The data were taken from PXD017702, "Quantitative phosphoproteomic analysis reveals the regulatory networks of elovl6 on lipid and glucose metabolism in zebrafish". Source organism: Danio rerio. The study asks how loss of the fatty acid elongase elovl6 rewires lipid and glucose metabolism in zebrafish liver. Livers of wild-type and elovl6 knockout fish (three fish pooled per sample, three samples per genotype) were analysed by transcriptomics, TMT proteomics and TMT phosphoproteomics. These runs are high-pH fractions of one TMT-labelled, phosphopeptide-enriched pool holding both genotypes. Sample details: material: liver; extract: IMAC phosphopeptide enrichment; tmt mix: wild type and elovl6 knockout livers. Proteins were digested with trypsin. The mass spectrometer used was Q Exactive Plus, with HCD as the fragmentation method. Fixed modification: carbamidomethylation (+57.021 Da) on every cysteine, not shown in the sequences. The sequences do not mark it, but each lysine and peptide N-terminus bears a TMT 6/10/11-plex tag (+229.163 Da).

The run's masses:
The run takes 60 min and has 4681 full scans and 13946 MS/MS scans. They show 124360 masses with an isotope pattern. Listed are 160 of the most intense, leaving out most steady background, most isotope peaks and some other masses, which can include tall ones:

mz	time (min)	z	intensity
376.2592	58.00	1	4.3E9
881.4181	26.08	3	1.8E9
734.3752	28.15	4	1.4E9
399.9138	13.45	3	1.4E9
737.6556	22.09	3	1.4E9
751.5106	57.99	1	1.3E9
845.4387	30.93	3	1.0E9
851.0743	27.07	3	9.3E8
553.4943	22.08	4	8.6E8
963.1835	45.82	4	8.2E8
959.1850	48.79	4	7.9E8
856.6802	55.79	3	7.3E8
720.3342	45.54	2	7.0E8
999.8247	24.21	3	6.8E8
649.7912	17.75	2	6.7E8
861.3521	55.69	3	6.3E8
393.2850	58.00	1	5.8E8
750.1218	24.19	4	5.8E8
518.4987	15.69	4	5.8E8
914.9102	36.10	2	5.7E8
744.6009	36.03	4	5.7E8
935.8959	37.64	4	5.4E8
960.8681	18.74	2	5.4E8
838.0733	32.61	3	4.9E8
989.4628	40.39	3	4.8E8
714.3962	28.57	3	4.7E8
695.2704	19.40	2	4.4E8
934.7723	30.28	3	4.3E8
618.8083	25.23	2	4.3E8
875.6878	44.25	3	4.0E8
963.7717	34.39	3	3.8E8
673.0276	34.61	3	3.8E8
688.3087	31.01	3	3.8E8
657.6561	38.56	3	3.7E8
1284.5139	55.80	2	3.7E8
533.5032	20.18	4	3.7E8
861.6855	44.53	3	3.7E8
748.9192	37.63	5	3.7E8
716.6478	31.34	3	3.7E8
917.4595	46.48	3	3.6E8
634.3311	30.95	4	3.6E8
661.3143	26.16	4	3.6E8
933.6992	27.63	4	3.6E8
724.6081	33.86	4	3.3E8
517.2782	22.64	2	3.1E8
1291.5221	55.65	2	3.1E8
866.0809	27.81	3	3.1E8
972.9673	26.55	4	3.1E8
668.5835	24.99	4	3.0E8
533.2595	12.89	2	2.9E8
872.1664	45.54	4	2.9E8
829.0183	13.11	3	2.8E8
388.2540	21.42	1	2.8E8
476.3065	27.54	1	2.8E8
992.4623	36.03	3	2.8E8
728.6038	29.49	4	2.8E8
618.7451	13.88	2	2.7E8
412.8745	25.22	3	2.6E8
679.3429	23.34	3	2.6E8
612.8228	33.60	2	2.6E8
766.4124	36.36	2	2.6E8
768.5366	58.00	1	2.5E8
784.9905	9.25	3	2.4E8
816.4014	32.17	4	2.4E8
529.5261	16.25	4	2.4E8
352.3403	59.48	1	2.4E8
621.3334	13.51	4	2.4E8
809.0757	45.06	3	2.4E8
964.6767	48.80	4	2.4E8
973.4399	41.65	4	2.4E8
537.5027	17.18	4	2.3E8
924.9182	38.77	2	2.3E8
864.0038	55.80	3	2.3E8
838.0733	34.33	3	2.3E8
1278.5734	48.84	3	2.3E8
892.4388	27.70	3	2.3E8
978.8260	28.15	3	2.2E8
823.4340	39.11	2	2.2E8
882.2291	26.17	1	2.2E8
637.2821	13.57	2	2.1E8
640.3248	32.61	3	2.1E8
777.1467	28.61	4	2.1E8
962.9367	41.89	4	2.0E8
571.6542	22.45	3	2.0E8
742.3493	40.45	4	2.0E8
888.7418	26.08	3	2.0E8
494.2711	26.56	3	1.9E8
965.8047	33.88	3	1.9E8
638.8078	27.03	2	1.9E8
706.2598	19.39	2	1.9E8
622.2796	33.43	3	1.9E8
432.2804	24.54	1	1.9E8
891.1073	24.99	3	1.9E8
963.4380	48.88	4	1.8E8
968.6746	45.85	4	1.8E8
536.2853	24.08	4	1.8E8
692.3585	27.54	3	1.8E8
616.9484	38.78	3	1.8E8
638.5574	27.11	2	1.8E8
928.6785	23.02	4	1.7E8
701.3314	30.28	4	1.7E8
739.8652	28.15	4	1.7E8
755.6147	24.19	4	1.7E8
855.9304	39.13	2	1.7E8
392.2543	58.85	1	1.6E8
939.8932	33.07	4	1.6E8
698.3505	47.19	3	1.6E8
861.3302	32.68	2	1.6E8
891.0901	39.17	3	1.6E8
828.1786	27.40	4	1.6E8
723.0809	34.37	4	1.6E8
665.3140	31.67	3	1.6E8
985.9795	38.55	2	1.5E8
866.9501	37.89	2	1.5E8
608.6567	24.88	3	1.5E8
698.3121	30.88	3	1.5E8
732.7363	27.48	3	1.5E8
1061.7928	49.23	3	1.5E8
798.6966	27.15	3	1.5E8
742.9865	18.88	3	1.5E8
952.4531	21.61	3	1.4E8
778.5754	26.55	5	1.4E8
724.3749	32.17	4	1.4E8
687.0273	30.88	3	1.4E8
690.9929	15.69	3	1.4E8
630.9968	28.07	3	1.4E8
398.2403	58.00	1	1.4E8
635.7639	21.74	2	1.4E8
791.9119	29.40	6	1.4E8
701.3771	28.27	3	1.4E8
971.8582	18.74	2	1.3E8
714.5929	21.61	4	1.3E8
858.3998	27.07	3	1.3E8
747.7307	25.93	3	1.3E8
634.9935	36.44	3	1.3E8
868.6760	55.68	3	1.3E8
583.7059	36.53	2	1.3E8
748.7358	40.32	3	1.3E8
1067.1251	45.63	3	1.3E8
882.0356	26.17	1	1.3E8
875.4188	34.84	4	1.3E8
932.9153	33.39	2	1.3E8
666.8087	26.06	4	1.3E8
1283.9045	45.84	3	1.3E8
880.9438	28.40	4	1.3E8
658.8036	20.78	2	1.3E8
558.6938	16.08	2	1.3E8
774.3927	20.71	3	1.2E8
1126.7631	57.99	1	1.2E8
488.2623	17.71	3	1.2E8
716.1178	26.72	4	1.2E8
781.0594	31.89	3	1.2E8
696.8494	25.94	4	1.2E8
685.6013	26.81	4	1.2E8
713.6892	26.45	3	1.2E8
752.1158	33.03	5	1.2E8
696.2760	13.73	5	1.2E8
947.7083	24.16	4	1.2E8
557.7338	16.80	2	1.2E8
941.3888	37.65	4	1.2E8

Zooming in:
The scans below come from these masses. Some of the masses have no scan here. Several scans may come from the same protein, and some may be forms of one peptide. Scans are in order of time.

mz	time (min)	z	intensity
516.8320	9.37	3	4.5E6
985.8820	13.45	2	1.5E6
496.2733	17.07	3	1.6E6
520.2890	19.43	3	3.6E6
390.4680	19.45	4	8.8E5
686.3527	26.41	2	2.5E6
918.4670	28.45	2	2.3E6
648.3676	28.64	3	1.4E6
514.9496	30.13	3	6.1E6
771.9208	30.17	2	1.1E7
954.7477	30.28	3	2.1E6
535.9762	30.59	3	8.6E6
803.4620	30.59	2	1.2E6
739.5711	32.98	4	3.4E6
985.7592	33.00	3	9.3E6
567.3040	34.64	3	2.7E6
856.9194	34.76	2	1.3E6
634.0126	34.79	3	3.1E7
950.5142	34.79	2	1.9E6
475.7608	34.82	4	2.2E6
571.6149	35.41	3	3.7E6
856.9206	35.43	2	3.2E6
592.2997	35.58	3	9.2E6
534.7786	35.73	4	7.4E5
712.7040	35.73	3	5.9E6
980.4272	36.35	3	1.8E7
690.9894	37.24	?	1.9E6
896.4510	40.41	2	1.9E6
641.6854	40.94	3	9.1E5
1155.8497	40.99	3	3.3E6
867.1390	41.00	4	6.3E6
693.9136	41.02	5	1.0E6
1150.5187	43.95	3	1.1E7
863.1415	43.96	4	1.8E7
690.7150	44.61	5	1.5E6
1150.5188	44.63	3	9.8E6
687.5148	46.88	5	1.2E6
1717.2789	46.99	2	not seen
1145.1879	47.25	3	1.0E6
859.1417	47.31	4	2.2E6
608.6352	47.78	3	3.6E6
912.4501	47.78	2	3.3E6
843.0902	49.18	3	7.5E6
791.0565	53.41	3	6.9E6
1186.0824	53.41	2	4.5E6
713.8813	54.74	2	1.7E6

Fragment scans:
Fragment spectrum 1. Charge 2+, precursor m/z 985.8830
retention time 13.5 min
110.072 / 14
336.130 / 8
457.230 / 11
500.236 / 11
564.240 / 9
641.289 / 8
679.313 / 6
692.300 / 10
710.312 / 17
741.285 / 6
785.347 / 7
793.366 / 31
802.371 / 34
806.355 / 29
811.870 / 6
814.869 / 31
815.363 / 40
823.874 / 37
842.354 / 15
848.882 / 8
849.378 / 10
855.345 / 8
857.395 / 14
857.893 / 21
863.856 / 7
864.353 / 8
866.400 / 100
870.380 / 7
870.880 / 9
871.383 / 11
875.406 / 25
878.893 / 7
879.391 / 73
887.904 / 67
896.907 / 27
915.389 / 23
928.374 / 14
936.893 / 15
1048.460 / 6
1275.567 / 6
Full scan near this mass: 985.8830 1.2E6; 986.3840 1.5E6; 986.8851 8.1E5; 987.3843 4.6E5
Possible peptides: unidentified

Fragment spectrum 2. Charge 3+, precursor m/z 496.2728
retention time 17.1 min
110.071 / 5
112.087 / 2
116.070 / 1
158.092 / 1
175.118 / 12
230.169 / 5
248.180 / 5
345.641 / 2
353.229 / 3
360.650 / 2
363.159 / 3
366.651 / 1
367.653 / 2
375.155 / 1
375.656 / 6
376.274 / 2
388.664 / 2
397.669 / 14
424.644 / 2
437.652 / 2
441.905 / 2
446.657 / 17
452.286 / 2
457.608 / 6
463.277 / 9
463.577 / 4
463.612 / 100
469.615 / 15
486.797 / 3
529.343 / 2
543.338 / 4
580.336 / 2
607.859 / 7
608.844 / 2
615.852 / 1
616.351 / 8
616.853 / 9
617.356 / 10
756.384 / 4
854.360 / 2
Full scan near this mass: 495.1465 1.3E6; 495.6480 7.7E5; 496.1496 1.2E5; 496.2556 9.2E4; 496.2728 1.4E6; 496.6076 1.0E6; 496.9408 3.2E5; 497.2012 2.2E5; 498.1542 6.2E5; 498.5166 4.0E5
Possible peptides:
1. SKTQS[Phospho]LER (90%)
What each peak is: imm. R-17 112.087, y1-17 158.092, y1 175.118, cleaved tag 230.169, b4^2 452.286, parent-98^3 463.612, b5-98^2 486.797, b6-98^2 543.338, b7-98^2 607.859

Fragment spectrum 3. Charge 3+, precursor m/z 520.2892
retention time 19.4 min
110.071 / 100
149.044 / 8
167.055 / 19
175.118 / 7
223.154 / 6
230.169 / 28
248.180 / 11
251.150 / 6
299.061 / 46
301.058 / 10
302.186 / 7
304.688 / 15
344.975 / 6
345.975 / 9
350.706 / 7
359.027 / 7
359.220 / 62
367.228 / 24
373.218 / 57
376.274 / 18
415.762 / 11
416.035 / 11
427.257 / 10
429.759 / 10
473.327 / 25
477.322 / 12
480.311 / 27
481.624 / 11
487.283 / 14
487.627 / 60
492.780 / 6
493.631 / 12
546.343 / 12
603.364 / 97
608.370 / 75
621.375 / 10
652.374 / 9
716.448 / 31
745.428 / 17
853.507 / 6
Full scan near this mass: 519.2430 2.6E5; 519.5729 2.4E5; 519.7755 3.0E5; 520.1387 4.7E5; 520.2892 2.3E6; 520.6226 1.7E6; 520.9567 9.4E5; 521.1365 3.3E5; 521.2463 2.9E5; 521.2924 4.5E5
Possible peptides:
1. HIQHLGS[Phospho]TK (99%)
What each peak is: imm. H 110.071, internal HL-28 223.154, cleaved tag 230.169, internal HL 251.150, y4-98^2 302.186, b3^2 304.688, b1 367.228, b4^2 373.218, y1 376.274, y6-98^2 427.257, b5^2 429.759, y2 477.322, b2 480.311, parent-98^3 487.627, b7-98^2 492.780, y3-98 546.343, y4-98 603.364, b3 608.370, y5-98 716.448, b4 745.428, y6-98 853.507

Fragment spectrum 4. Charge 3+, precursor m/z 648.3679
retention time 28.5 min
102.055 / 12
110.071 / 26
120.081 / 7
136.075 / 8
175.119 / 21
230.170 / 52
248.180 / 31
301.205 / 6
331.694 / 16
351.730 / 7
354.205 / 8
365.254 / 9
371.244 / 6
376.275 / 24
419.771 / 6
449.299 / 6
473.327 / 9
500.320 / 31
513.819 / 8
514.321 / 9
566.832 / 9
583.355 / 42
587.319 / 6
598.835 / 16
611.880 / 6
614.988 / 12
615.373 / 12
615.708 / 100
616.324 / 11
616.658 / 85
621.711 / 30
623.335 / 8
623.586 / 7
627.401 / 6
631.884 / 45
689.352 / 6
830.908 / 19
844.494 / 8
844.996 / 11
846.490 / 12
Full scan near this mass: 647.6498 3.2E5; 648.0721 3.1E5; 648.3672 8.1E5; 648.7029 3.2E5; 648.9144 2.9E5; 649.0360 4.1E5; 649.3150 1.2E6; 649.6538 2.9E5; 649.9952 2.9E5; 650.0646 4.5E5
Possible peptides:
1. AAQAAKPPS[Phospho]PPTLR (90%)
What each peak is: y1 175.119, cleaved tag 230.170, b1 301.205, y3-18 371.244, b6^2 500.320, y5 583.355, parent-98^3 615.708, b9-98^2 631.884, y8-98 846.490

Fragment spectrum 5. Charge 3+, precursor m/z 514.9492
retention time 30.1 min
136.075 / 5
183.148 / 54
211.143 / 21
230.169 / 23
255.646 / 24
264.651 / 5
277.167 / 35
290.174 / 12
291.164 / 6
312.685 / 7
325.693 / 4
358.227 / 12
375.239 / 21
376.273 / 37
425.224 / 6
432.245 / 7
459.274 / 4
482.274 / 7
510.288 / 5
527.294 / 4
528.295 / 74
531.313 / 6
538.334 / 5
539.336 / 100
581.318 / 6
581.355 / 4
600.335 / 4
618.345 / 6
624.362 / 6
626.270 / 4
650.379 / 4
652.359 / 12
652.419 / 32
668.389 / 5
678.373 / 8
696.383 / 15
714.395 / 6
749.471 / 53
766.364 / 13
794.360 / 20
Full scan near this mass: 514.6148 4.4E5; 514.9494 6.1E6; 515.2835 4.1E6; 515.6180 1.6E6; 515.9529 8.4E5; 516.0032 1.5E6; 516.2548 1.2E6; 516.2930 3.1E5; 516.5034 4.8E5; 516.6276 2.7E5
Possible peptides:
1. QTS[Phospho]PAPLYK (95%)
What each peak is: imm. Y 136.075, internal PL-28 183.148, internal PL 211.143, cleaved tag 230.169, b1 358.227, y4^2 375.239, y1 376.273, b2 459.274, b3-98 528.295, y2 539.336, b3 626.270, y3 652.419, b5-98 696.383, y4 749.471, a5 766.364, b5 794.360

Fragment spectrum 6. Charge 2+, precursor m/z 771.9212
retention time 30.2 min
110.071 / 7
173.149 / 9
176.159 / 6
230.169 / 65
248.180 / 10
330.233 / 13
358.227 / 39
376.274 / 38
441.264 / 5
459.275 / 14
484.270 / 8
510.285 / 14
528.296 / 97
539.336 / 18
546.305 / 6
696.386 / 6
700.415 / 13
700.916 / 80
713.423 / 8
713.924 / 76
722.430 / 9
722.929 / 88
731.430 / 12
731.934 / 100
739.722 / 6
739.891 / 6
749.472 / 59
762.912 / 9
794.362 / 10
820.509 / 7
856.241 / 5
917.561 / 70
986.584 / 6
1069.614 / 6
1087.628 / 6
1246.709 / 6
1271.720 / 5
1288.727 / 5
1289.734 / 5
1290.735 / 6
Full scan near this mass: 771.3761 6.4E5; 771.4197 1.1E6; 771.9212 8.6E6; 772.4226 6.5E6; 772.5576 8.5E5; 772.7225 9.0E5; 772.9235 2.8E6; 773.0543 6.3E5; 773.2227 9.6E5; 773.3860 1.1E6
Same neutral mass as scan 5, at another charge and at about the same time. Shared peaks include that scan's b1, b2, b5, y1, y2 and y4.
Possible peptides:
1. QTS[Phospho]PAPLYK (99%)
What each peak is: cleaved tag 230.169, a1 330.233, b1 358.227, y1 376.274, b2-18 441.264, b2 459.275, b3-98 528.296, y2 539.336, b5-98 696.386, parent-98^2 722.929, y4 749.472, parent-18^2 762.912, b5 794.362, y5 820.509, y6 917.561, y7-98 986.584, y8-98 1087.628

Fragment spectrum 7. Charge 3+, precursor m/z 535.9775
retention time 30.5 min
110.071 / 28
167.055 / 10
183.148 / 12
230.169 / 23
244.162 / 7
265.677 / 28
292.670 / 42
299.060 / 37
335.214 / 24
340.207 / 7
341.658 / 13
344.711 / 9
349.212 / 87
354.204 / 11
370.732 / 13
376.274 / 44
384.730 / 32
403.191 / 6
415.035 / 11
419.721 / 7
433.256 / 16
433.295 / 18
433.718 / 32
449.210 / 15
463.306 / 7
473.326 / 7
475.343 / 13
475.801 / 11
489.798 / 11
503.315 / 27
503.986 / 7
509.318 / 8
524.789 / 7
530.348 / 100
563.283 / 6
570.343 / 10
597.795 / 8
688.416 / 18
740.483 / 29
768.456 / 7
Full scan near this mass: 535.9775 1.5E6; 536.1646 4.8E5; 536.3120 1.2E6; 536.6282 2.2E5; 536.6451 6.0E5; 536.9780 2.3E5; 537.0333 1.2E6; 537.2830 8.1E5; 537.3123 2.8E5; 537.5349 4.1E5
Possible peptides:
1. RES[Phospho]LAPLPGK (99%)
What each peak is: cleaved tag 230.169, y3^2 265.677, b3-98^2 292.670, b3^2 341.658, b4-98^2 349.212, y1 376.274, b5-98^2 384.730, b6-98^2 433.256, y2 433.295, b5^2 433.718, b7-98^2 489.798, parent-98^3 503.315, y3 530.348, y5 740.483, b5-98 768.456

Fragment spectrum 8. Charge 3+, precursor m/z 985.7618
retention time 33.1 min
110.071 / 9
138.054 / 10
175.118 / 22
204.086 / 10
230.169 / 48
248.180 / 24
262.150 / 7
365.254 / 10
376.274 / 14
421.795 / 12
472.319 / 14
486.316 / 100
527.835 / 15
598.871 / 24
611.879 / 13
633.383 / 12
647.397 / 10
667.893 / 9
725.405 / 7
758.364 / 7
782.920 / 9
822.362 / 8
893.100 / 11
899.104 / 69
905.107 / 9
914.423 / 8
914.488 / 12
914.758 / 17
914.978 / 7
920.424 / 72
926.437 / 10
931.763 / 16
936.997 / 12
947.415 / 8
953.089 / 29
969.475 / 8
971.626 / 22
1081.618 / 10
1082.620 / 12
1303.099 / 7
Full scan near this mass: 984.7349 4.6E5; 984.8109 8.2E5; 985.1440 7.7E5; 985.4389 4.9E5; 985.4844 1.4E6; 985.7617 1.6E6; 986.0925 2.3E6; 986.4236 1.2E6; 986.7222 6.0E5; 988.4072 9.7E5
Possible peptides:
1. AAKLEPQS[Phospho]S[Phospho]DDEEDELEM[Oxidation]ER (90%)
What each peak is: y1 175.118, cleaved tag 230.169, b3^2 365.254, b4^2 421.795, b5^2 486.316, b7^2 598.871, b8-98^2 633.383, y6-64 758.364, y6 822.362, parent-98^3 953.089, b5 971.626

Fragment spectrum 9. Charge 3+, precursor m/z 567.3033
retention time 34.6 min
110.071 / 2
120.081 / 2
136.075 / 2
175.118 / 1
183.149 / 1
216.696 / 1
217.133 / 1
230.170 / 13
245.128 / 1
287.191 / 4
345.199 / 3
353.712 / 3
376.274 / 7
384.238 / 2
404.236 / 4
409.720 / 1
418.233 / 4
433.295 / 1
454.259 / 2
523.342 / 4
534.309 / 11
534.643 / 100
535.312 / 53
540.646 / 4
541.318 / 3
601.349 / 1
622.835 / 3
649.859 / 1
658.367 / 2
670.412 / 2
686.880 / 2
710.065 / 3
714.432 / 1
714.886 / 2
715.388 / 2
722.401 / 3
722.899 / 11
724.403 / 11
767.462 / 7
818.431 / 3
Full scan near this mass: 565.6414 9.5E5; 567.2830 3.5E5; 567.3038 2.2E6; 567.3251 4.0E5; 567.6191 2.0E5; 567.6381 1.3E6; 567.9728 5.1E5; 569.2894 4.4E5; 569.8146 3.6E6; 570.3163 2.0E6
Possible peptides:
1. GPPS[Phospho]REPFFK (95%)
What each peak is: imm. F 120.081, internal PF-28 217.133, cleaved tag 230.170, internal PF 245.128, b1 287.191, b5-98^2 353.712, y1 376.274, b6-98^2 418.233, y2 523.342, parent-98^3 534.643, y9-98^2 658.367, y3 670.412, y4 767.462

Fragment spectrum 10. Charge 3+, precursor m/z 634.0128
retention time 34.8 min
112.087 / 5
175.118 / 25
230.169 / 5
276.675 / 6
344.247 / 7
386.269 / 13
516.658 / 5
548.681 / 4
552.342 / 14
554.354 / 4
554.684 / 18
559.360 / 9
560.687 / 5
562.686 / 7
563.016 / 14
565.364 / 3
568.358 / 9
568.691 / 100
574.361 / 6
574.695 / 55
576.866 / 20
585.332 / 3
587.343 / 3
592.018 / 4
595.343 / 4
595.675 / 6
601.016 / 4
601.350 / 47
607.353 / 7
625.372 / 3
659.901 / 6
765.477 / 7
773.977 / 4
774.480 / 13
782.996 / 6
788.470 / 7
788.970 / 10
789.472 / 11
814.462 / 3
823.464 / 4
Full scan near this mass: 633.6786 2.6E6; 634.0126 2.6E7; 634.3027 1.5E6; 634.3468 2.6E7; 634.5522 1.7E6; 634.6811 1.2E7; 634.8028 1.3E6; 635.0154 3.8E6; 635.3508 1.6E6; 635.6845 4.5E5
Possible peptides:
1. RPS[Phospho]PKLS[Phospho]LLDR (90%)
What each peak is: imm. R-17 112.087, y1 175.118, cleaved tag 230.169, b3-98^2 276.675, b1 386.269, b3-98 552.342, y8-98^2 576.866, y5-98 585.332, parent-98^3 601.350, b10-98^2 814.462

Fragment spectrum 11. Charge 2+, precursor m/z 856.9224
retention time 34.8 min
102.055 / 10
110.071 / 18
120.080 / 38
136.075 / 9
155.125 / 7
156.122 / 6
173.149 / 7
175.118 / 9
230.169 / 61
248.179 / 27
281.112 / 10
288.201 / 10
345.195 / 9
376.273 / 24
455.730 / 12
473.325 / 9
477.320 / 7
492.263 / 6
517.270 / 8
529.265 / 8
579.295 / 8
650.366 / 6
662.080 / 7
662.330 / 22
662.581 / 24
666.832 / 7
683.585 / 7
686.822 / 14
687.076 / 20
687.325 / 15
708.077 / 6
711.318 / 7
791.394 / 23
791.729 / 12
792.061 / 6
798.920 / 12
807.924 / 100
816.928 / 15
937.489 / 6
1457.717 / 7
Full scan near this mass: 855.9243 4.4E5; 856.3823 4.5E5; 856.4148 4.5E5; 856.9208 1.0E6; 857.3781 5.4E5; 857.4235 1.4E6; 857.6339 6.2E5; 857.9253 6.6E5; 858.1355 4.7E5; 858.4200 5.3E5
Possible peptides:
1. DFSVGNYGS[Phospho]TK (75%)
What each peak is: imm. F 120.080, imm. Y 136.075, cleaved tag 230.169, b1 345.195, y1 376.273, y2 477.320, b2 492.263, b3 579.295, parent-98^2 807.924, y7-98 937.489

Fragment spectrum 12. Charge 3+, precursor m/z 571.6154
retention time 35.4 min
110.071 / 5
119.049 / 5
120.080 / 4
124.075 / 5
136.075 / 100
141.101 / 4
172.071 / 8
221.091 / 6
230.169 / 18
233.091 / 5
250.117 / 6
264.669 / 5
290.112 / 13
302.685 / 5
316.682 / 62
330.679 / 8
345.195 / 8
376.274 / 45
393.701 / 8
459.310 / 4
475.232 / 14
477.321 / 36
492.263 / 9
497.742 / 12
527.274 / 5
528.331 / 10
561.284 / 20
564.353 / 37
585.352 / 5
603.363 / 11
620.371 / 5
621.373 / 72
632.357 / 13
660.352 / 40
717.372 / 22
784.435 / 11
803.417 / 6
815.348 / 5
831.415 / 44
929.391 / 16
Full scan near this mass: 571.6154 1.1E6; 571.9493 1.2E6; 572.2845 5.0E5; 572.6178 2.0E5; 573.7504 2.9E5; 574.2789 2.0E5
Possible peptides:
1. DFS[Phospho]VGNYGSTK (99%)
What each peak is: imm. F 120.080, imm. Y 136.075, internal GN 172.071, internal YG 221.091, cleaved tag 230.169, b1 345.195, y1 376.274, y2-18 459.310, y2 477.321, b2 492.263, b3-98 561.284, y3 564.353, y4-18 603.363, y4 621.373, b4-98 660.352, b5-98 717.372, y5 784.435, b5 815.348, b6-98 831.415, b6 929.391

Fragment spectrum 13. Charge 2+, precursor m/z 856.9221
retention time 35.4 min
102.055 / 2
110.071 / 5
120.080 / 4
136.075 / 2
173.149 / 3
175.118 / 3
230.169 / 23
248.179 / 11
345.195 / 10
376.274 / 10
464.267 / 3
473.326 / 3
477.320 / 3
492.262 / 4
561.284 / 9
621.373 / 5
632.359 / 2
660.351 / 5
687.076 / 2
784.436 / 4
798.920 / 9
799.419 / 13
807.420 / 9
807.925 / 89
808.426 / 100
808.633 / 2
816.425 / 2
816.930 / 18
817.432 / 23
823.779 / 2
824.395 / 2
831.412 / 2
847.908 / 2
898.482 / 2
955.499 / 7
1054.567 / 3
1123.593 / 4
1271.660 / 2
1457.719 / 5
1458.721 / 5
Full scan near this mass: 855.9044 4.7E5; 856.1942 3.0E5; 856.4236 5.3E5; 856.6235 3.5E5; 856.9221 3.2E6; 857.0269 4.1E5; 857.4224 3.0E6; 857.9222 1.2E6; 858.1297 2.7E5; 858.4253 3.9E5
Same neutral mass as scan 12, in a different charge state and at about the same time. The peaks in common include scan 12's b1, b2, y1, y2, y4 and y5.
Possible peptides:
1. DFS[Phospho]VGNYGSTK (99%)
What each peak is: imm. F 120.080, imm. Y 136.075, cleaved tag 230.169, b1 345.195, y1 376.274, a2 464.267, y2 477.320, b2 492.262, b3-98 561.284, y4 621.373, b4-98 660.351, y5 784.436, parent-98^2 807.925, parent-98^2 M+1 808.426, b6-98 831.412, parent-18^2 847.908, y6 898.482, y7 955.499, y8 1054.567, y9-98 1123.593

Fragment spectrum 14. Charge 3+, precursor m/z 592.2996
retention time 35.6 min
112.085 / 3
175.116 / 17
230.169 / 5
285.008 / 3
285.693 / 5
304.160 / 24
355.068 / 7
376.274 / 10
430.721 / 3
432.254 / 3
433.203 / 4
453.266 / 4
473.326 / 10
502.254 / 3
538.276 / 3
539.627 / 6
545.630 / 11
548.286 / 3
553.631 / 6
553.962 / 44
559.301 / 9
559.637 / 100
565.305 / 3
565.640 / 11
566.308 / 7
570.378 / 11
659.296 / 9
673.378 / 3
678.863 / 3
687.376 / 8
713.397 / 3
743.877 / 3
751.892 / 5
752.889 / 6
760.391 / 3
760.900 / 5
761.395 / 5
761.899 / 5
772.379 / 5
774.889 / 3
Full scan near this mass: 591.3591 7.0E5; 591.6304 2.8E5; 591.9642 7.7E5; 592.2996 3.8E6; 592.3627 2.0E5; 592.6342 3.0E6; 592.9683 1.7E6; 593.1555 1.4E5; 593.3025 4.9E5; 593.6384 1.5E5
Possible peptides:
1. RFS[Phospho]FRIPEEER (99%)
What each peak is: imm. R-17 112.085, y1 175.116, cleaved tag 230.169, y2 304.160, y3 433.203, b5-98^2 453.266, b5^2 502.254, y8^2 538.276, parent-98^3 559.637, y5 659.296, b9-98^2 687.376, b10-98^2 751.892, y6 772.379

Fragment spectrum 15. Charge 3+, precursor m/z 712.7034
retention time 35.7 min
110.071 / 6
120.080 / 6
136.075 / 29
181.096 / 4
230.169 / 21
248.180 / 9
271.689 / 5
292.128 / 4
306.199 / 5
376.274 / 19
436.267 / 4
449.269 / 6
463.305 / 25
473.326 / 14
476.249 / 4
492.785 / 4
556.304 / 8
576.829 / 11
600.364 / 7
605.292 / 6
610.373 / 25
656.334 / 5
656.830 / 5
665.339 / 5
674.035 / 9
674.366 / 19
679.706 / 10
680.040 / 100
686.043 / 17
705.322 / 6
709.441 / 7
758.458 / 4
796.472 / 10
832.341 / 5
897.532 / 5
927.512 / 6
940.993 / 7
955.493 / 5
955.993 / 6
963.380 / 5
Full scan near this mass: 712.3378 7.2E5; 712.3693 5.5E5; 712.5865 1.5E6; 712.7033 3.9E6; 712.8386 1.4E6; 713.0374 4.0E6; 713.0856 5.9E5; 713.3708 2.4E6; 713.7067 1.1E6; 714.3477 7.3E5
Possible peptides:
1. RRS[Phospho]LEEEMSVFSK (99%)
What each peak is: imm. F 120.080, cleaved tag 230.169, b2^2 271.689, b3-98^2 306.199, y1 376.274, y2 463.305, b5^2 476.249, b7-98^2 556.304, b7^2 605.292, y3 610.373, b9-98^2 665.339, parent-98^3 680.040, b9-18^2 705.322, y4 709.441, y5 796.472, y6 927.512

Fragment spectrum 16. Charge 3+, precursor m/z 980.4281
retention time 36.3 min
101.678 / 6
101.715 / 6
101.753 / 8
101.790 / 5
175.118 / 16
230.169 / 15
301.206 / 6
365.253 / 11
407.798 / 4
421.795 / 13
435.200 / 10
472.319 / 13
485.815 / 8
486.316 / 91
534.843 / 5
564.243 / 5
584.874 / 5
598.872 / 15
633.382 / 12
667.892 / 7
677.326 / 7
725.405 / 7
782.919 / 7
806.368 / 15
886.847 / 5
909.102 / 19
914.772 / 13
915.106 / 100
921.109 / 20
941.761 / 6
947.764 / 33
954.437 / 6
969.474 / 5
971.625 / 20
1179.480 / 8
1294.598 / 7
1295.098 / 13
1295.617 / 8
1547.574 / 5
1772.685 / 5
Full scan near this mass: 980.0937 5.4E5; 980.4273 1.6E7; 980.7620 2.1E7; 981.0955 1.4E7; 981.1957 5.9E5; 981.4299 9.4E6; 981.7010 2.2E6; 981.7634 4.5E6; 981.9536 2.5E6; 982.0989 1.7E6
Relative to scan 8, this peptide measures about 16.00 Da lighter. Shared peaks include that scan's b3^2, b4^2, b5, b5^2, b7^2 and y1. Shifted by that mass: that scan's y6 to 806.368.
Possible peptides:
1. AAKLEPQS[Phospho]S[Phospho]DDEEDELEMER (99%)
What each peak is: y1 175.118, cleaved tag 230.169, b1 301.206, b3^2 365.253, b4^2 421.795, y3 435.200, b5^2 486.316, b6^2 534.843, y4 564.243, b7^2 598.872, b8-98^2 633.382, y5 677.326, y6 806.368, parent-98^3 947.764, b5 971.625, y9 1179.480

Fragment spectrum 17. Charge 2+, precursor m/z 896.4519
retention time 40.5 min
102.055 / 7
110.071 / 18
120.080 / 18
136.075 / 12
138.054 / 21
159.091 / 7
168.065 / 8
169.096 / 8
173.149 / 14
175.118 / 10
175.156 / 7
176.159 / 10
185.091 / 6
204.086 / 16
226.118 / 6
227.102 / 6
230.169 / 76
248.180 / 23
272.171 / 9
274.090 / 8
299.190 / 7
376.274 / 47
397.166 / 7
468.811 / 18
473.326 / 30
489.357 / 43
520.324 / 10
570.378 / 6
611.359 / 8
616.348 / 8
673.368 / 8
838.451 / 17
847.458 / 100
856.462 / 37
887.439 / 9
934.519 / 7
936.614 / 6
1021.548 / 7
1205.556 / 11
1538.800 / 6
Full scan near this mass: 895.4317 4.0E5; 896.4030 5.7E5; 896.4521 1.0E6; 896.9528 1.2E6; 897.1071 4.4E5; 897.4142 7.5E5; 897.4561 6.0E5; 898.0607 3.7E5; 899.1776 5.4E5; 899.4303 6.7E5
Possible peptides:
1. S[Phospho]SSSLSGSWDIK (85%)
What each peak is: imm. W 159.091, cleaved tag 230.169, y1 376.274, b1 397.166, y2 489.357, b5-98 673.368, parent-98^2 847.458, parent-18^2 887.439, y6 934.519, y7 1021.548, b10-98 1205.556

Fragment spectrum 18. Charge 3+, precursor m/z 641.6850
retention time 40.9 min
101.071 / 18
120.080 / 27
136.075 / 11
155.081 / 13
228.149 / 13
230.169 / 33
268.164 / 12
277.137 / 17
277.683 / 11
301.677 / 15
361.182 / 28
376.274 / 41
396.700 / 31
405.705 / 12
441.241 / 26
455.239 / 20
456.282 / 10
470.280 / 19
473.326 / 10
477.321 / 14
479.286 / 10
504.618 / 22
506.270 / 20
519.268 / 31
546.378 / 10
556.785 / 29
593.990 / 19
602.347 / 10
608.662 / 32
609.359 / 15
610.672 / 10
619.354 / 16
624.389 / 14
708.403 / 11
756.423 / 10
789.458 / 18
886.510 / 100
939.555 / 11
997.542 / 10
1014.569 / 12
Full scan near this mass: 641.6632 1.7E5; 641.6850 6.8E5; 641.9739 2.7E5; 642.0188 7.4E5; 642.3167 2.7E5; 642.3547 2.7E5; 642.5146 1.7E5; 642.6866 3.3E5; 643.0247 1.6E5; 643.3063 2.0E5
Possible peptides:
1. RS[Phospho]VSAVQPGLLFSPR (99%)
What each peak is: imm. Q 101.071, imm. F 120.080, internal PG 155.081, b2-98^2 228.149, cleaved tag 230.169, internal PGL 268.164, b2^2 277.137, b3-98^2 277.683, b4-18^2 361.182, b5-18^2 396.700, b5^2 405.705, b6^2 455.239, b7-98^2 470.280, y4 506.270, b7^2 519.268, y5 619.354, y7 789.458, y8 886.510, b7-98 939.555, y9-17 997.542, y9 1014.569

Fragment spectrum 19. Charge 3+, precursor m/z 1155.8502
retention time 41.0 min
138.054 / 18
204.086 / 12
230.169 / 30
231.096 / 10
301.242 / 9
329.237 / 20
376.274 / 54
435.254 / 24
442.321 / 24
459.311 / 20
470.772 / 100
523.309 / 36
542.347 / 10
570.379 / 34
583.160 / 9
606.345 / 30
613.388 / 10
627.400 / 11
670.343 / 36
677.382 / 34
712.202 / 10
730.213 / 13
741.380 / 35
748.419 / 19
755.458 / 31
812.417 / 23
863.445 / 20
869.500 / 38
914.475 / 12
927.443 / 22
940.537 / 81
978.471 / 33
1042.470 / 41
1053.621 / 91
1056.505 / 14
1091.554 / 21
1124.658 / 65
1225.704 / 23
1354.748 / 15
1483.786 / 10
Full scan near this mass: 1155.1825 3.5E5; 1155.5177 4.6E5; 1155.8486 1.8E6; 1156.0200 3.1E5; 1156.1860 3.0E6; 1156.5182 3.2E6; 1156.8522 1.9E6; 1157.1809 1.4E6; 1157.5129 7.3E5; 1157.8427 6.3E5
Possible peptides:
1. VLQGQNALATEEDGS[Phospho]DDEELDDAAM[Oxidation]M[Oxidation]K (99%)
What each peak is: cleaved tag 230.169, internal TE 231.096, a1 301.242, b1 329.237, y1 376.274, b2 442.321, y2-64 459.311, y2 523.309, b3 570.379, y3-64 606.345, b4 627.400, y3 670.343, y4-64 677.382, y4 741.380, y5-64 748.419, b5 755.458, y5 812.417, y6-64 863.445, b6 869.500, y6 927.443, b7 940.537, y7-64 978.471, y7 1042.470, b8 1053.621, y8-64 1091.554, b9 1124.658, b10 1225.704, b11 1354.748, b12 1483.786

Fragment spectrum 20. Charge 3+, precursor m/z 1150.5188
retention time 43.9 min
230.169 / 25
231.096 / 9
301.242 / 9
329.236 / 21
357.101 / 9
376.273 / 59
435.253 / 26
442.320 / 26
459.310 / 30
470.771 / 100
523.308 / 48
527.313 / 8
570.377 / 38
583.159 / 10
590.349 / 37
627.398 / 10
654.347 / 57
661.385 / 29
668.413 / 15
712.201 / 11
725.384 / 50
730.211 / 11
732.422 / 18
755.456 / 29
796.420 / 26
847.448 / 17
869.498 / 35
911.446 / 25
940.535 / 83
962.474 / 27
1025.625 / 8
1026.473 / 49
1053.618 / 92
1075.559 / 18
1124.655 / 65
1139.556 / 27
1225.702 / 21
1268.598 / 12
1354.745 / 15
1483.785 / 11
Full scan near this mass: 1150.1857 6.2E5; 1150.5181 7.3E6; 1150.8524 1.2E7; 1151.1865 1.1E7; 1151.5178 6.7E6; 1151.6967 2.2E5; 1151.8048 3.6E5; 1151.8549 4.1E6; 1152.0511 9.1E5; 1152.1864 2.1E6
Against scan 19, this peptide measures about 15.99 Da lighter. The peaks in common include scan 19's b7, b8, b9, b10, b11, b12, y1 and y2. Shifted by that mass: scan 19's y3 to 654.347, y4 to 725.384, y5 to 796.420, y6 to 911.446, y7 to 1026.473.
Possible peptides:
1. VLQGQNALATEEDGS[Phospho]DDEELDDAAMM[Oxidation]K (99%)
What each peak is: cleaved tag 230.169, internal TE 231.096, a1 301.242, b1 329.236, y1 376.273, b2 442.320, y2-64 459.310, y2 523.308, b3 570.377, y3-64 590.349, b4 627.398, y3 654.347, y4-64 661.385, y4 725.384, y5-64 732.422, b5 755.456, y5 796.420, y6-64 847.448, b6 869.498, y6 911.446, b7 940.535, y7-64 962.474, a8 1025.625, y7 1026.473, b8 1053.618, y8-64 1075.559, b9 1124.655, y8 1139.556, b10 1225.702, y9 1268.598, b11 1354.745, b12 1483.785

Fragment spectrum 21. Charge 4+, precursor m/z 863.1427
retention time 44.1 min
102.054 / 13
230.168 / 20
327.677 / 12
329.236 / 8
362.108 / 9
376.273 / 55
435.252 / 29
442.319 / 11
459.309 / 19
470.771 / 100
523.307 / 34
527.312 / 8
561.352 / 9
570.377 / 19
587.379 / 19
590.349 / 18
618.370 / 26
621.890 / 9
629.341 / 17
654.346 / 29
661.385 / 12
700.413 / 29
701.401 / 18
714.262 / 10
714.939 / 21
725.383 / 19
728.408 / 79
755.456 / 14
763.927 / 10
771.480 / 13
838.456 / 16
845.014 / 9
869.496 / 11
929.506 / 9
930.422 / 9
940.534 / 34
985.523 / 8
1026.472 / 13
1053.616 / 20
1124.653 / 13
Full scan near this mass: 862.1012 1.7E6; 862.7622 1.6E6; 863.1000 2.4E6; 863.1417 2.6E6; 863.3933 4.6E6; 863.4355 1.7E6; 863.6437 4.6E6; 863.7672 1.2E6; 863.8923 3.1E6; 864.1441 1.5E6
The same neutral mass as scan 20, at another charge and at about the same time. Shared peaks include scan 20's b7, b8, b9, y1, y2, y3, y4 and y7.
Possible peptides:
1. VLQGQNALATEEDGS[Phospho]DDEELDDAAMM[Oxidation]K (80%)
2. VLQGQNALAT[Phospho]EEDGSDDEELDDAAMM[Oxidation]K (20%)
The peaks do not settle the modification site.
What each peak is for the leading candidate: imm. E 102.054, cleaved tag 230.168, y3^2 327.677, b1 329.236, y1 376.273, b2 442.319, y2-64 459.309, y2 523.307, b3 570.377, y3-64 590.349, y3 654.346, y4-64 661.385, y4 725.383, b5 755.456, b6 869.496, b7 940.534, y7 1026.472, b8 1053.616, b9 1124.653

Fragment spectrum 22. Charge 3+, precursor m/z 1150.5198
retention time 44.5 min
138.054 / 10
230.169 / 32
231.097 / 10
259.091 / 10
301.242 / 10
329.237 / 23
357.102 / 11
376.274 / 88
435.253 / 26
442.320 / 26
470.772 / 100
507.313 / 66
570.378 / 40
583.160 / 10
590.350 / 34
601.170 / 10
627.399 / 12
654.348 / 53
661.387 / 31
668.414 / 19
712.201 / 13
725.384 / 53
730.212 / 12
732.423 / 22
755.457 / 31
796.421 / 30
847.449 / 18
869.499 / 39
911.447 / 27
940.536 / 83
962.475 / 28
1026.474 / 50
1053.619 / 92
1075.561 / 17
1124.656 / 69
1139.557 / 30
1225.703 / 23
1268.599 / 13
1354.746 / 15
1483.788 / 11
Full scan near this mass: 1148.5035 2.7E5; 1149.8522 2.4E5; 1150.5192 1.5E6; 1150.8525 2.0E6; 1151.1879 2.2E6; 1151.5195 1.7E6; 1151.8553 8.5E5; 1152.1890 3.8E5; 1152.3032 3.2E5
Same precursor as scan 20. A modification may sit on another residue here, which would move the fragments between the two sites. Recurring here: that scan's y1, y3, y4, y5, y6, y7, y8 and y9.
Possible peptides:
1. VLQGQNALATEEDGS[Phospho]DDEELDDAAM[Oxidation]MK (98%)
What each peak is: cleaved tag 230.169, internal TE 231.097, internal EE 259.091, a1 301.242, b1 329.237, y1 376.274, b2 442.320, y2 507.313, b3 570.378, y3-64 590.350, b4 627.399, y3 654.348, y4-64 661.387, y4 725.384, y5-64 732.423, b5 755.457, y5 796.421, y6-64 847.449, b6 869.499, y6 911.447, b7 940.536, y7-64 962.475, y7 1026.474, b8 1053.619, y8-64 1075.561, b9 1124.656, y8 1139.557, b10 1225.703, y9 1268.599, b11 1354.746, b12 1483.788

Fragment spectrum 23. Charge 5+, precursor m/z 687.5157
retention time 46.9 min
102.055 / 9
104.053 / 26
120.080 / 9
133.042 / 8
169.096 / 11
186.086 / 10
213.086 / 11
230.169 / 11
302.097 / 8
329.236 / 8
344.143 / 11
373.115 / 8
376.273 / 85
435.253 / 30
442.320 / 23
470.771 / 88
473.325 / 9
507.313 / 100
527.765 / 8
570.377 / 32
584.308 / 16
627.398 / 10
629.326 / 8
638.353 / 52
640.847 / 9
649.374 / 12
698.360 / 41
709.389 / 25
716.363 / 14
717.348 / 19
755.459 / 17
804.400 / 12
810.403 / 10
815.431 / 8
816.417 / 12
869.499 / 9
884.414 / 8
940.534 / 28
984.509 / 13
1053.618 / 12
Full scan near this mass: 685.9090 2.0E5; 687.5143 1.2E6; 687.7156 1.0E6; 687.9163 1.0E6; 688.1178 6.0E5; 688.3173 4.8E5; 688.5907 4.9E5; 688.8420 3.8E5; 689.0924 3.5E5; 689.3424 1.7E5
Against scan 20, this peptide measures about 15.99 Da lighter. The peaks in common include that scan's b2, b3, b4, b5, b6, b7, b8 and y1. Shifted by that mass: that scan's y2 to 507.313, y3 to 638.353, y4 to 709.389.
Possible peptides:
1. VLQGQNALATEEDGS[Phospho]DDEELDDAAMMK (55%)
2. VLQGQNALAT[Phospho]EEDGSDDEELDDAAMMK (35%)
The peaks do not settle the modification site.
What each peak is for the leading candidate: imm. E 102.055, imm. M 104.053, internal QG 186.086, cleaved tag 230.169, internal EDG 302.097, b1 329.236, internal LDD 344.143, y1 376.273, b2 442.320, y2 507.313, b3 570.377, b4 627.398, y3 638.353, y4 709.389, b5 755.459, b6 869.499, b7 940.534, b8 1053.618

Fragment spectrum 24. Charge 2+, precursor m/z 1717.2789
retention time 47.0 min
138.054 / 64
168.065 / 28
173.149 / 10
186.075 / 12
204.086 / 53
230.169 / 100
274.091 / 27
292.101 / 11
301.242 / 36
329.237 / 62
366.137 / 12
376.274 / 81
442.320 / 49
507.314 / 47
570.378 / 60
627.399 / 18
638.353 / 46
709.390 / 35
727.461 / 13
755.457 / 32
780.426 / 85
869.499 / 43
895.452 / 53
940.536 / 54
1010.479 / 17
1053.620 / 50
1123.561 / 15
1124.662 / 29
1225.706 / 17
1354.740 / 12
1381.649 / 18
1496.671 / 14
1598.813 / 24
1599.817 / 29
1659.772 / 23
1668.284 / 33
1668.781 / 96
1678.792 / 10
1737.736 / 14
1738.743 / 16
Relative to scan 20, this peptide measures about 15.99 Da lighter. The peaks in common include that scan's b5, b6, b7, b8, b9, b10, b11 and y1. Moved by the same mass: that scan's y2 to 507.314, y3 to 638.353, y4 to 709.390, y5 to 780.426, y6 to 895.452.
Possible peptides:
1. VLQGQNALATEEDGS[Phospho]DDEELDDAAMMK (99%)
What each peak is: cleaved tag 230.169, a1 301.242, b1 329.237, y1 376.274, b2 442.320, y2 507.314, b3 570.378, b4 627.399, y3 638.353, y4 709.390, a5 727.461, b5 755.457, y5 780.426, b6 869.499, y6 895.452, b7 940.536, y7 1010.479, b8 1053.620, y8 1123.561, b9 1124.662, b10 1225.706, b11 1354.740, y10 1381.649, y11 1496.671, b13 1598.813, b13 M+1 1599.817, parent-98^2 1668.284, parent-98^2 M+1 1668.781, y14-98 1737.736, y14-98 M+1 1738.743

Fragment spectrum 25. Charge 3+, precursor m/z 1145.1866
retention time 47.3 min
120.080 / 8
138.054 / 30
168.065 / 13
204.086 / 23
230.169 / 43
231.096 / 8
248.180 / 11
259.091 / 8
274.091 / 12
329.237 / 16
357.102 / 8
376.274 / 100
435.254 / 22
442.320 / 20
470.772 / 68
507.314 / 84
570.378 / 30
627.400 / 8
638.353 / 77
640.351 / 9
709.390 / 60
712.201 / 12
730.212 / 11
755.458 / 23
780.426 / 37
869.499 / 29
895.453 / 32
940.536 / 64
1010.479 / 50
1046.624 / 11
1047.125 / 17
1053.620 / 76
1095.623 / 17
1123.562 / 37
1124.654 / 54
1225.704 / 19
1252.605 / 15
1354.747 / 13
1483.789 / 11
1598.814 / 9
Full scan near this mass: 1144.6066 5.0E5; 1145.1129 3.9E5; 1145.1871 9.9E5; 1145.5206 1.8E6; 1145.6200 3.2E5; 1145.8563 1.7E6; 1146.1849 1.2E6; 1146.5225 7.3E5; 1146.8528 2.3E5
The same neutral mass as scan 24, at another charge and at about the same time. The peaks in common include that scan's y1, y2, y3, y4, y5, y6, y7 and y8.
Possible peptides:
1. VLQGQNALATEEDGS[Phospho]DDEELDDAAMMK (99%)
What each peak is: cleaved tag 230.169, internal TE 231.096, internal EE 259.091, b1 329.237, y1 376.274, b2 442.320, y2 507.314, b3 570.378, b4 627.400, y3 638.353, y4 709.390, b5 755.458, y5 780.426, b6 869.499, y6 895.453, b7 940.536, y7 1010.479, b8 1053.620, y8 1123.562, b9 1124.654, b10 1225.704, y9 1252.605, b11 1354.747, b12 1483.789, b13 1598.814

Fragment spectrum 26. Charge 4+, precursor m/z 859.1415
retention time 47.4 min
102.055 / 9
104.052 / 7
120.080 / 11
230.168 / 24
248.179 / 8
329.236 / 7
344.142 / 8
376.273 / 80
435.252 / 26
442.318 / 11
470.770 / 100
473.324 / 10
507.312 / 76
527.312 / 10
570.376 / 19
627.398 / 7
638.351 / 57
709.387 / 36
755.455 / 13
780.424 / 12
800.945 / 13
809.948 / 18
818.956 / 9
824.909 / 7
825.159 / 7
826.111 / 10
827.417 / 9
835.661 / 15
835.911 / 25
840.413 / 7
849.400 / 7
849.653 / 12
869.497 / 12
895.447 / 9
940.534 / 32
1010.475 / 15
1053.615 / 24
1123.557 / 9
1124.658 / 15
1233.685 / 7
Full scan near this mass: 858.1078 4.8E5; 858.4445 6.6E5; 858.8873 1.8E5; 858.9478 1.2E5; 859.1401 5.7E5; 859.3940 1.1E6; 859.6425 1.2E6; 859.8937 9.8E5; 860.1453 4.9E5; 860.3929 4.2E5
Same neutral mass as scan 25, at another charge and at about the same time. Recurring here: that scan's y1, y2, y3, y4, y5, y6, y7 and y8.
Possible peptides:
1. VLQGQNALATEEDGS[Phospho]DDEELDDAAMMK (75%)
2. VLQGQNALAT[Phospho]EEDGSDDEELDDAAMMK (25%)
The peaks do not settle the modification site.
What each peak is for the leading candidate: imm. E 102.055, imm. M 104.052, cleaved tag 230.168, b1 329.236, internal LDD 344.142, y1 376.273, b2 442.318, y2 507.312, b3 570.376, b4 627.398, y3 638.351, y4 709.387, b5 755.455, y5 780.424, b6 869.497, y6 895.447, b7 940.534, y7 1010.475, b8 1053.615, y8 1123.557, b9 1124.658

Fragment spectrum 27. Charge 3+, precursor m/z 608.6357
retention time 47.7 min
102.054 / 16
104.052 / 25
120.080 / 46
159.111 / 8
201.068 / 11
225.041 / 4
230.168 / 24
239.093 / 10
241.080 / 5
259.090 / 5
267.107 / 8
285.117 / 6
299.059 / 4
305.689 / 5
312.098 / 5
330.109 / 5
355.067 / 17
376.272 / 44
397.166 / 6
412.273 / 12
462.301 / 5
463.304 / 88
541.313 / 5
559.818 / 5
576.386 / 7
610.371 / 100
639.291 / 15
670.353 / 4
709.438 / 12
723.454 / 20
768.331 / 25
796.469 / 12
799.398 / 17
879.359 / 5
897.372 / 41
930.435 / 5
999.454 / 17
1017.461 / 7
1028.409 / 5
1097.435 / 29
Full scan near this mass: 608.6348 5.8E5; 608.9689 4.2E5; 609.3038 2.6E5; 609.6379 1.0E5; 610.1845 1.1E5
Against scan 15, this peptide measures about 312.20 Da lighter. Recurring here: that scan's y1, y2, y3, y4 and y5.
Possible peptides:
1. S[Phospho]LEEEMSVFSK (99%)
What each peak is: imm. E 102.054, imm. M 104.052, imm. F 120.080, cleaved tag 230.168, internal EE-18 241.080, internal EE 259.090, y3^2 305.689, y1 376.272, b1 397.166, b2-98 412.273, y2 463.304, b3-98 541.313, y3 610.371, b3 639.291, b4-98 670.353, y4 709.438, b4 768.331, y5 796.469, b5-98 799.398, b5-18 879.359, b5 897.372, b6-98 930.435, b7-98 1017.461, b6 1028.409, b7-18 1097.435

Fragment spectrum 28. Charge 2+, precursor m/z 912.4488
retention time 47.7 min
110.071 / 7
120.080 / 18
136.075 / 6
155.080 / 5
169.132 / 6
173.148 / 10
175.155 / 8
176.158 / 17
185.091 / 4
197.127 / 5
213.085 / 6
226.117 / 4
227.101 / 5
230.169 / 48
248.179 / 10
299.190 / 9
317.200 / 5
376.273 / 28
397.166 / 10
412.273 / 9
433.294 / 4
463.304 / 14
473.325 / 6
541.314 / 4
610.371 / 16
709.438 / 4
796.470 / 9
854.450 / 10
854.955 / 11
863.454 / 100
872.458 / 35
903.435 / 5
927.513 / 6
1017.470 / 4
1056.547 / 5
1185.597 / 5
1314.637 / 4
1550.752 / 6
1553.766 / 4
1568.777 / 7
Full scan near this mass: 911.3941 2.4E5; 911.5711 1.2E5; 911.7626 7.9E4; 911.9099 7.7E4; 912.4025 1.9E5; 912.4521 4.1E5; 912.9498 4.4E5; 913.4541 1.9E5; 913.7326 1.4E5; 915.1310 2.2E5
Same neutral mass as scan 27, at another charge and at about the same time. Recurring here: scan 27's b1, y1, y2, y3, y4 and y5.
Possible peptides:
1. S[Phospho]LEEEMSVFSK (99%)
What each peak is: imm. F 120.080, cleaved tag 230.169, y1 376.273, b1 397.166, b2-98 412.273, y2 463.304, b3-98 541.314, y3 610.371, y4 709.438, y5 796.470, parent-98^2 863.454, parent-18^2 903.435, y6 927.513, b7-98 1017.470, y7 1056.547, y8 1185.597, y9 1314.637

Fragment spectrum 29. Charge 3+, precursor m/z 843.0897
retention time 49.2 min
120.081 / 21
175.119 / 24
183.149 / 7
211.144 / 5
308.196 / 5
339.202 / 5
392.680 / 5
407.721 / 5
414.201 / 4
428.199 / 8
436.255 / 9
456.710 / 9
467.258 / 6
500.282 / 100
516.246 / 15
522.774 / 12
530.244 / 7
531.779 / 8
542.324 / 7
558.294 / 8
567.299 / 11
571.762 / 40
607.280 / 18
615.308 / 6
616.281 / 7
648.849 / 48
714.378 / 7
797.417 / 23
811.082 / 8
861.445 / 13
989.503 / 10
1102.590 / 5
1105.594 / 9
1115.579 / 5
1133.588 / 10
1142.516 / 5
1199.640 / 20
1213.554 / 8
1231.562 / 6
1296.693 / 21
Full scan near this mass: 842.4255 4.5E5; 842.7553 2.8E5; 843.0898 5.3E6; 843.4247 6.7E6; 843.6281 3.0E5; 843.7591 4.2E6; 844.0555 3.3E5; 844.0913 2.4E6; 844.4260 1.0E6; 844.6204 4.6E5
Possible peptides:
1. RSS[Phospho]SGAGFTAPPLQFVDPLDR (45%)
2. RS[Phospho]SSGAGFTAPPLQFVDPLDR (30%)
3. RSSS[Phospho]GAGFTAPPLQFVDPLDR (20%)
The peaks do not settle the modification site.
What each peak is for the leading candidate: imm. F 120.081, y1 175.119, internal PL-28 183.149, internal PL 211.144, internal PPL 308.196, internal PLQ 339.202, b5^2 392.680, b7-98^2 407.721, b6^2 428.199, internal PPLQ 436.255, b7^2 456.710, y4 500.282, b8^2 530.244, b9-98^2 531.779, b3-98 542.324, b10-98^2 567.299, b9-18^2 571.762, b10-18^2 607.280, y5 615.308, b10^2 616.281, y11^2 648.849, y6 714.378, y7 861.445, y8 989.503, y9 1102.590, b10-98 1133.588, b9-18 1142.516, y10 1199.640, b10-18 1213.554, b10 1231.562, y11 1296.693

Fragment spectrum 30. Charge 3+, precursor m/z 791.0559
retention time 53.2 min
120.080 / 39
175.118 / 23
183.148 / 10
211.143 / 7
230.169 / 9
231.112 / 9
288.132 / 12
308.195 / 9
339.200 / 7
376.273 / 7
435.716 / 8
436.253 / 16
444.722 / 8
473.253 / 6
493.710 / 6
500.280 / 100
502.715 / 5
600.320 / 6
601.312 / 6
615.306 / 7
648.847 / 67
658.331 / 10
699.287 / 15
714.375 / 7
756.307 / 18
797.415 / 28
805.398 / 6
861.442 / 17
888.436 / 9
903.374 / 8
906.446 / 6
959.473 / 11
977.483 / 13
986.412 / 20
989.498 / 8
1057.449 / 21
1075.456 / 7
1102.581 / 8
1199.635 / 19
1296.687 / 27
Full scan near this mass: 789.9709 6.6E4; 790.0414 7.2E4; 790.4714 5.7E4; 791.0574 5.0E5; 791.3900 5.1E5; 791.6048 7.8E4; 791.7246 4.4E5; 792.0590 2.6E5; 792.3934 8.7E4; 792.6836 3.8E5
Possible peptides:
1. SS[Phospho]SGAGFTAPPLQFVDPLDR (35%)
2. SSS[Phospho]GAGFTAPPLQFVDPLDR (30%)
3. S[Phospho]SSGAGFTAPPLQFVDPLDR (30%)
The peaks do not settle the modification site.
What each peak is for the leading candidate: imm. F 120.080, y1 175.118, internal PL-28 183.148, internal PL 211.143, cleaved tag 230.169, internal PPL 308.195, internal PLQ 339.200, internal PPLQ 436.253, b3-98 473.253, y4 500.280, y10^2 600.320, b5-98 601.312, y5 615.306, y11^2 648.847, b6-98 658.331, b5 699.287, y6 714.375, b6 756.307, b7-98 805.398, y7 861.442, b7 903.374, b8-98 906.446, b9-98 977.483, b8-18 986.412, y8 989.498, b9-18 1057.449, b9 1075.456, y9 1102.581, y10 1199.635, y11 1296.687

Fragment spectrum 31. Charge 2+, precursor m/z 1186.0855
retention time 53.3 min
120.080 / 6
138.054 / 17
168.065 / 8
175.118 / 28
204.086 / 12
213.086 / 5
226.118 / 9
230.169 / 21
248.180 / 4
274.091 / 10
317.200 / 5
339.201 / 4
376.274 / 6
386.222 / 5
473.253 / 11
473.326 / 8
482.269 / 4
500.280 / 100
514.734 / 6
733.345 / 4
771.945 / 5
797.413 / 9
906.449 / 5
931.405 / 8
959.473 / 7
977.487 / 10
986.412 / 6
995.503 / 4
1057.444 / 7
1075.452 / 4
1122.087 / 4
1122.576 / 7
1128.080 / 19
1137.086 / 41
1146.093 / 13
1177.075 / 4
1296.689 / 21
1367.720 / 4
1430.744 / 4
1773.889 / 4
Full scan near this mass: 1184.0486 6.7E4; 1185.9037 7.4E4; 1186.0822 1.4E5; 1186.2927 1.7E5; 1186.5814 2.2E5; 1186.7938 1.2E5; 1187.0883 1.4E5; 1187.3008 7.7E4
Possible peptides:
1. SS[Phospho]SGAGFTAPPLQFVDPLDR (60%)
2. SSS[Phospho]GAGFTAPPLQFVDPLDR (25%)
The peaks do not settle the modification site.
What each peak is for the leading candidate: imm. F 120.080, y1 175.118, internal DP 213.086, cleaved tag 230.169, b1 317.200, internal PLQ 339.201, b2-98 386.222, b3-98 473.253, y4-18 482.269, y4 500.280, b8-98 906.449, b9-98 977.487, b8-18 986.412, b9-18 1057.444, b9 1075.452, parent-98^2 1137.086, parent-18^2 1177.075, y11 1296.689, y12 1367.720, b16-98 1773.889

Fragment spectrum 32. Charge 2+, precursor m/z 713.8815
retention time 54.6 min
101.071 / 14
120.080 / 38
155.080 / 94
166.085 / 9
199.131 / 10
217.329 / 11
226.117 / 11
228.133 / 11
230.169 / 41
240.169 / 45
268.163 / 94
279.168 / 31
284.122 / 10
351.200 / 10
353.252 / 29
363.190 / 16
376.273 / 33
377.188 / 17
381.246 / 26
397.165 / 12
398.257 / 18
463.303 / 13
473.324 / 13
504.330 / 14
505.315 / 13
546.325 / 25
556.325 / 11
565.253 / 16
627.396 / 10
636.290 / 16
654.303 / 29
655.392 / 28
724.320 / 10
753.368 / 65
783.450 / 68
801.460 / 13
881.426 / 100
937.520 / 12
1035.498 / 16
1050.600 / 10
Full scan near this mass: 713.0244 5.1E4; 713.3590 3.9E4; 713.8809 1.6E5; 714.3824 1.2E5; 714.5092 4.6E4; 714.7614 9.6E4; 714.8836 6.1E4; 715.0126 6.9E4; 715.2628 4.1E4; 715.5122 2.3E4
Possible peptides:
1. S[Phospho]VSAVQPGLLF (99%)
What each peak is: imm. Q 101.071, imm. F 120.080, internal PG 155.080, y1 166.085, internal QP 226.117, internal VQ 228.133, cleaved tag 230.169, internal PGL 268.163, y2 279.168, internal PGLL 381.246, b1 397.165, b2-98 398.257, y5 546.325, b4-98 556.325, b3-18 565.253, b4-18 636.290, b4 654.303, b5-98 655.392, b5 753.368, b6-98 783.450, b6 881.426, b8-98 937.520, b8 1035.498, b9-98 1050.600

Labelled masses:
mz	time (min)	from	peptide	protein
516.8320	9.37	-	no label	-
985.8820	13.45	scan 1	no label	-
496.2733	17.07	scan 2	SKTQS[Phospho]LER	cdc42bpaa
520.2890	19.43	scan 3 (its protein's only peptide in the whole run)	HIQHLGS[Phospho]TK	tns2a (rests on one peptide)
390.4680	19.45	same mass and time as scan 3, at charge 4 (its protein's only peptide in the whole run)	HIQHLGS[Phospho]TK	tns2a (rests on one peptide)
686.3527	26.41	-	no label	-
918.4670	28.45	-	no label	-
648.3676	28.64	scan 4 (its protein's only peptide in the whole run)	AAQAAKPPS[Phospho]PPTLR	cep162 (rests on one peptide)
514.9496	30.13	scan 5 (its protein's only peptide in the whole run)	QTS[Phospho]PAPLYK	mfsd10 (rests on one peptide)
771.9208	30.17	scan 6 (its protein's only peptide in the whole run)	QTS[Phospho]PAPLYK	mfsd10 (rests on one peptide)
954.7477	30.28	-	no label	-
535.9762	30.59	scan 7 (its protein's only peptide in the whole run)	RES[Phospho]LAPLPGK	wasa (rests on one peptide)
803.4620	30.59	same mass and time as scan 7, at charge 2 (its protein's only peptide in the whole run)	RES[Phospho]LAPLPGK	wasa (rests on one peptide)
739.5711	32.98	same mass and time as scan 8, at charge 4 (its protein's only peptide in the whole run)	AAKLEPQS[Phospho]S[Phospho]DDEEDELEM[Oxidation]ER	rrp36 (rests on one peptide)
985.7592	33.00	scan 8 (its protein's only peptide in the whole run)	AAKLEPQS[Phospho]S[Phospho]DDEEDELEM[Oxidation]ER	rrp36 (rests on one peptide)
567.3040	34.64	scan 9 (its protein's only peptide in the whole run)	GPPS[Phospho]REPFFK	rbmx (rests on one peptide)
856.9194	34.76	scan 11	DFSVGNYGS[Phospho]TK (uncertain)	cdc42bpaa, if the peptide is right
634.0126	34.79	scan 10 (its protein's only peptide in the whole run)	RPS[Phospho]PKLS[Phospho]LLDR	atp7a (rests on one peptide)
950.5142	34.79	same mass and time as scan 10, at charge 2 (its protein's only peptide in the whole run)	RPS[Phospho]PKLS[Phospho]LLDR	atp7a (rests on one peptide)
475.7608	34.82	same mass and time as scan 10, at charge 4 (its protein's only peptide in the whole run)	RPS[Phospho]PKLS[Phospho]LLDR	atp7a (rests on one peptide)
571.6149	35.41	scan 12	DFS[Phospho]VGNYGSTK	cdc42bpaa
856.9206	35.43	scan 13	DFS[Phospho]VGNYGSTK	cdc42bpaa
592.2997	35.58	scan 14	RFS[Phospho]FRIPEEER	cdc42bpaa
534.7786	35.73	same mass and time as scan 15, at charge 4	RRS[Phospho]LEEEMSVFSK	septin10
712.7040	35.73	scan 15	RRS[Phospho]LEEEMSVFSK	septin10
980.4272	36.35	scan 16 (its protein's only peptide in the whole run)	AAKLEPQS[Phospho]S[Phospho]DDEEDELEMER	rrp36 (rests on one peptide)
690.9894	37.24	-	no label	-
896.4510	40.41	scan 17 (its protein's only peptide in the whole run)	S[Phospho]SSSLSGSWDIK	si:dkey-172j4.3 (rests on one peptide)
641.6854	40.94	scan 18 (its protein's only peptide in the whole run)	RS[Phospho]VSAVQPGLLFSPR	nup133 (rests on one peptide)
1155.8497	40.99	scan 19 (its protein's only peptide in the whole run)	VLQGQNALATEEDGS[Phospho]DDEELDDAAM[Oxidation]M[Oxidation]K	mybbp1a (rests on one peptide)
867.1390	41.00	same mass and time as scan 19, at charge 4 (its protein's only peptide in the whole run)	VLQGQNALATEEDGS[Phospho]DDEELDDAAM[Oxidation]M[Oxidation]K	mybbp1a (rests on one peptide)
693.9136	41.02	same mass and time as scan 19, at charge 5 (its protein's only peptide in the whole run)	VLQGQNALATEEDGS[Phospho]DDEELDDAAM[Oxidation]M[Oxidation]K	mybbp1a (rests on one peptide)
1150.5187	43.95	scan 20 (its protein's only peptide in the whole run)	VLQGQNALATEEDGS[Phospho]DDEELDDAAMM[Oxidation]K	mybbp1a (rests on one peptide)
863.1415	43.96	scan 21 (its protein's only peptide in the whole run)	VLQGQNALATEEDGS[Phospho]DDEELDDAAMM[Oxidation]K (site uncertain)	mybbp1a (rests on one peptide)
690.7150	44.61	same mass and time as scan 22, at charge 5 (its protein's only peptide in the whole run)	VLQGQNALATEEDGS[Phospho]DDEELDDAAM[Oxidation]MK	mybbp1a (rests on one peptide)
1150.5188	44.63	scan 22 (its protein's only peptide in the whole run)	VLQGQNALATEEDGS[Phospho]DDEELDDAAM[Oxidation]MK	mybbp1a (rests on one peptide)
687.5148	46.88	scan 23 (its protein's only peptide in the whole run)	VLQGQNALATEEDGS[Phospho]DDEELDDAAMMK (site uncertain)	mybbp1a (rests on one peptide)
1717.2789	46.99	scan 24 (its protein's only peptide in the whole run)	VLQGQNALATEEDGS[Phospho]DDEELDDAAMMK	mybbp1a (rests on one peptide)
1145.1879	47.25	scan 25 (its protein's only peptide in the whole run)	VLQGQNALATEEDGS[Phospho]DDEELDDAAMMK	mybbp1a (rests on one peptide)
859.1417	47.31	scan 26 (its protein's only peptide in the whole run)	VLQGQNALATEEDGS[Phospho]DDEELDDAAMMK (site uncertain)	mybbp1a (rests on one peptide)
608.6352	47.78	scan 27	S[Phospho]LEEEMSVFSK	septin10
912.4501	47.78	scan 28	S[Phospho]LEEEMSVFSK	septin10
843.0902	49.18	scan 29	RSS[Phospho]SGAGFTAPPLQFVDPLDR (site uncertain)	mylk5
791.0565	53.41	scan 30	SS[Phospho]SGAGFTAPPLQFVDPLDR (site uncertain)	mylk5
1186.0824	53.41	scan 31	SS[Phospho]SGAGFTAPPLQFVDPLDR (site uncertain)	mylk5
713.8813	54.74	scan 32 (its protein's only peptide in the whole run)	S[Phospho]VSAVQPGLLF	nup133 (rests on one peptide)

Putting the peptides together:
- Scans 2, 12, 13 and 14: 3 peptides of Serine/threonine-protein kinase MRCK alpha isoform X1 (cdc42bpaa, A0AC58HQI4). These scans cover residues 1581-1591, 1748-1758 and 1842-1849 of its 1857 residues. Scan 11 may belong here too.
- Scans 15, 27 and 28: 2 peptides of Septin (septin10, Q568B3). These scans cover residues 386-398 of its 429 residues.
- Scans 18 and 32: 2 peptides of Nuclear pore complex protein Nup133 (nup133, F1QNV4). These scans cover residues 22-36 of its 1136 residues.
- Scans 29, 30 and 31: 2 peptides of Myosin light chain kinase, smooth muscle isoform X1 (mylk5, F1QPV1). These scans cover residues 205-225 of its 856 residues.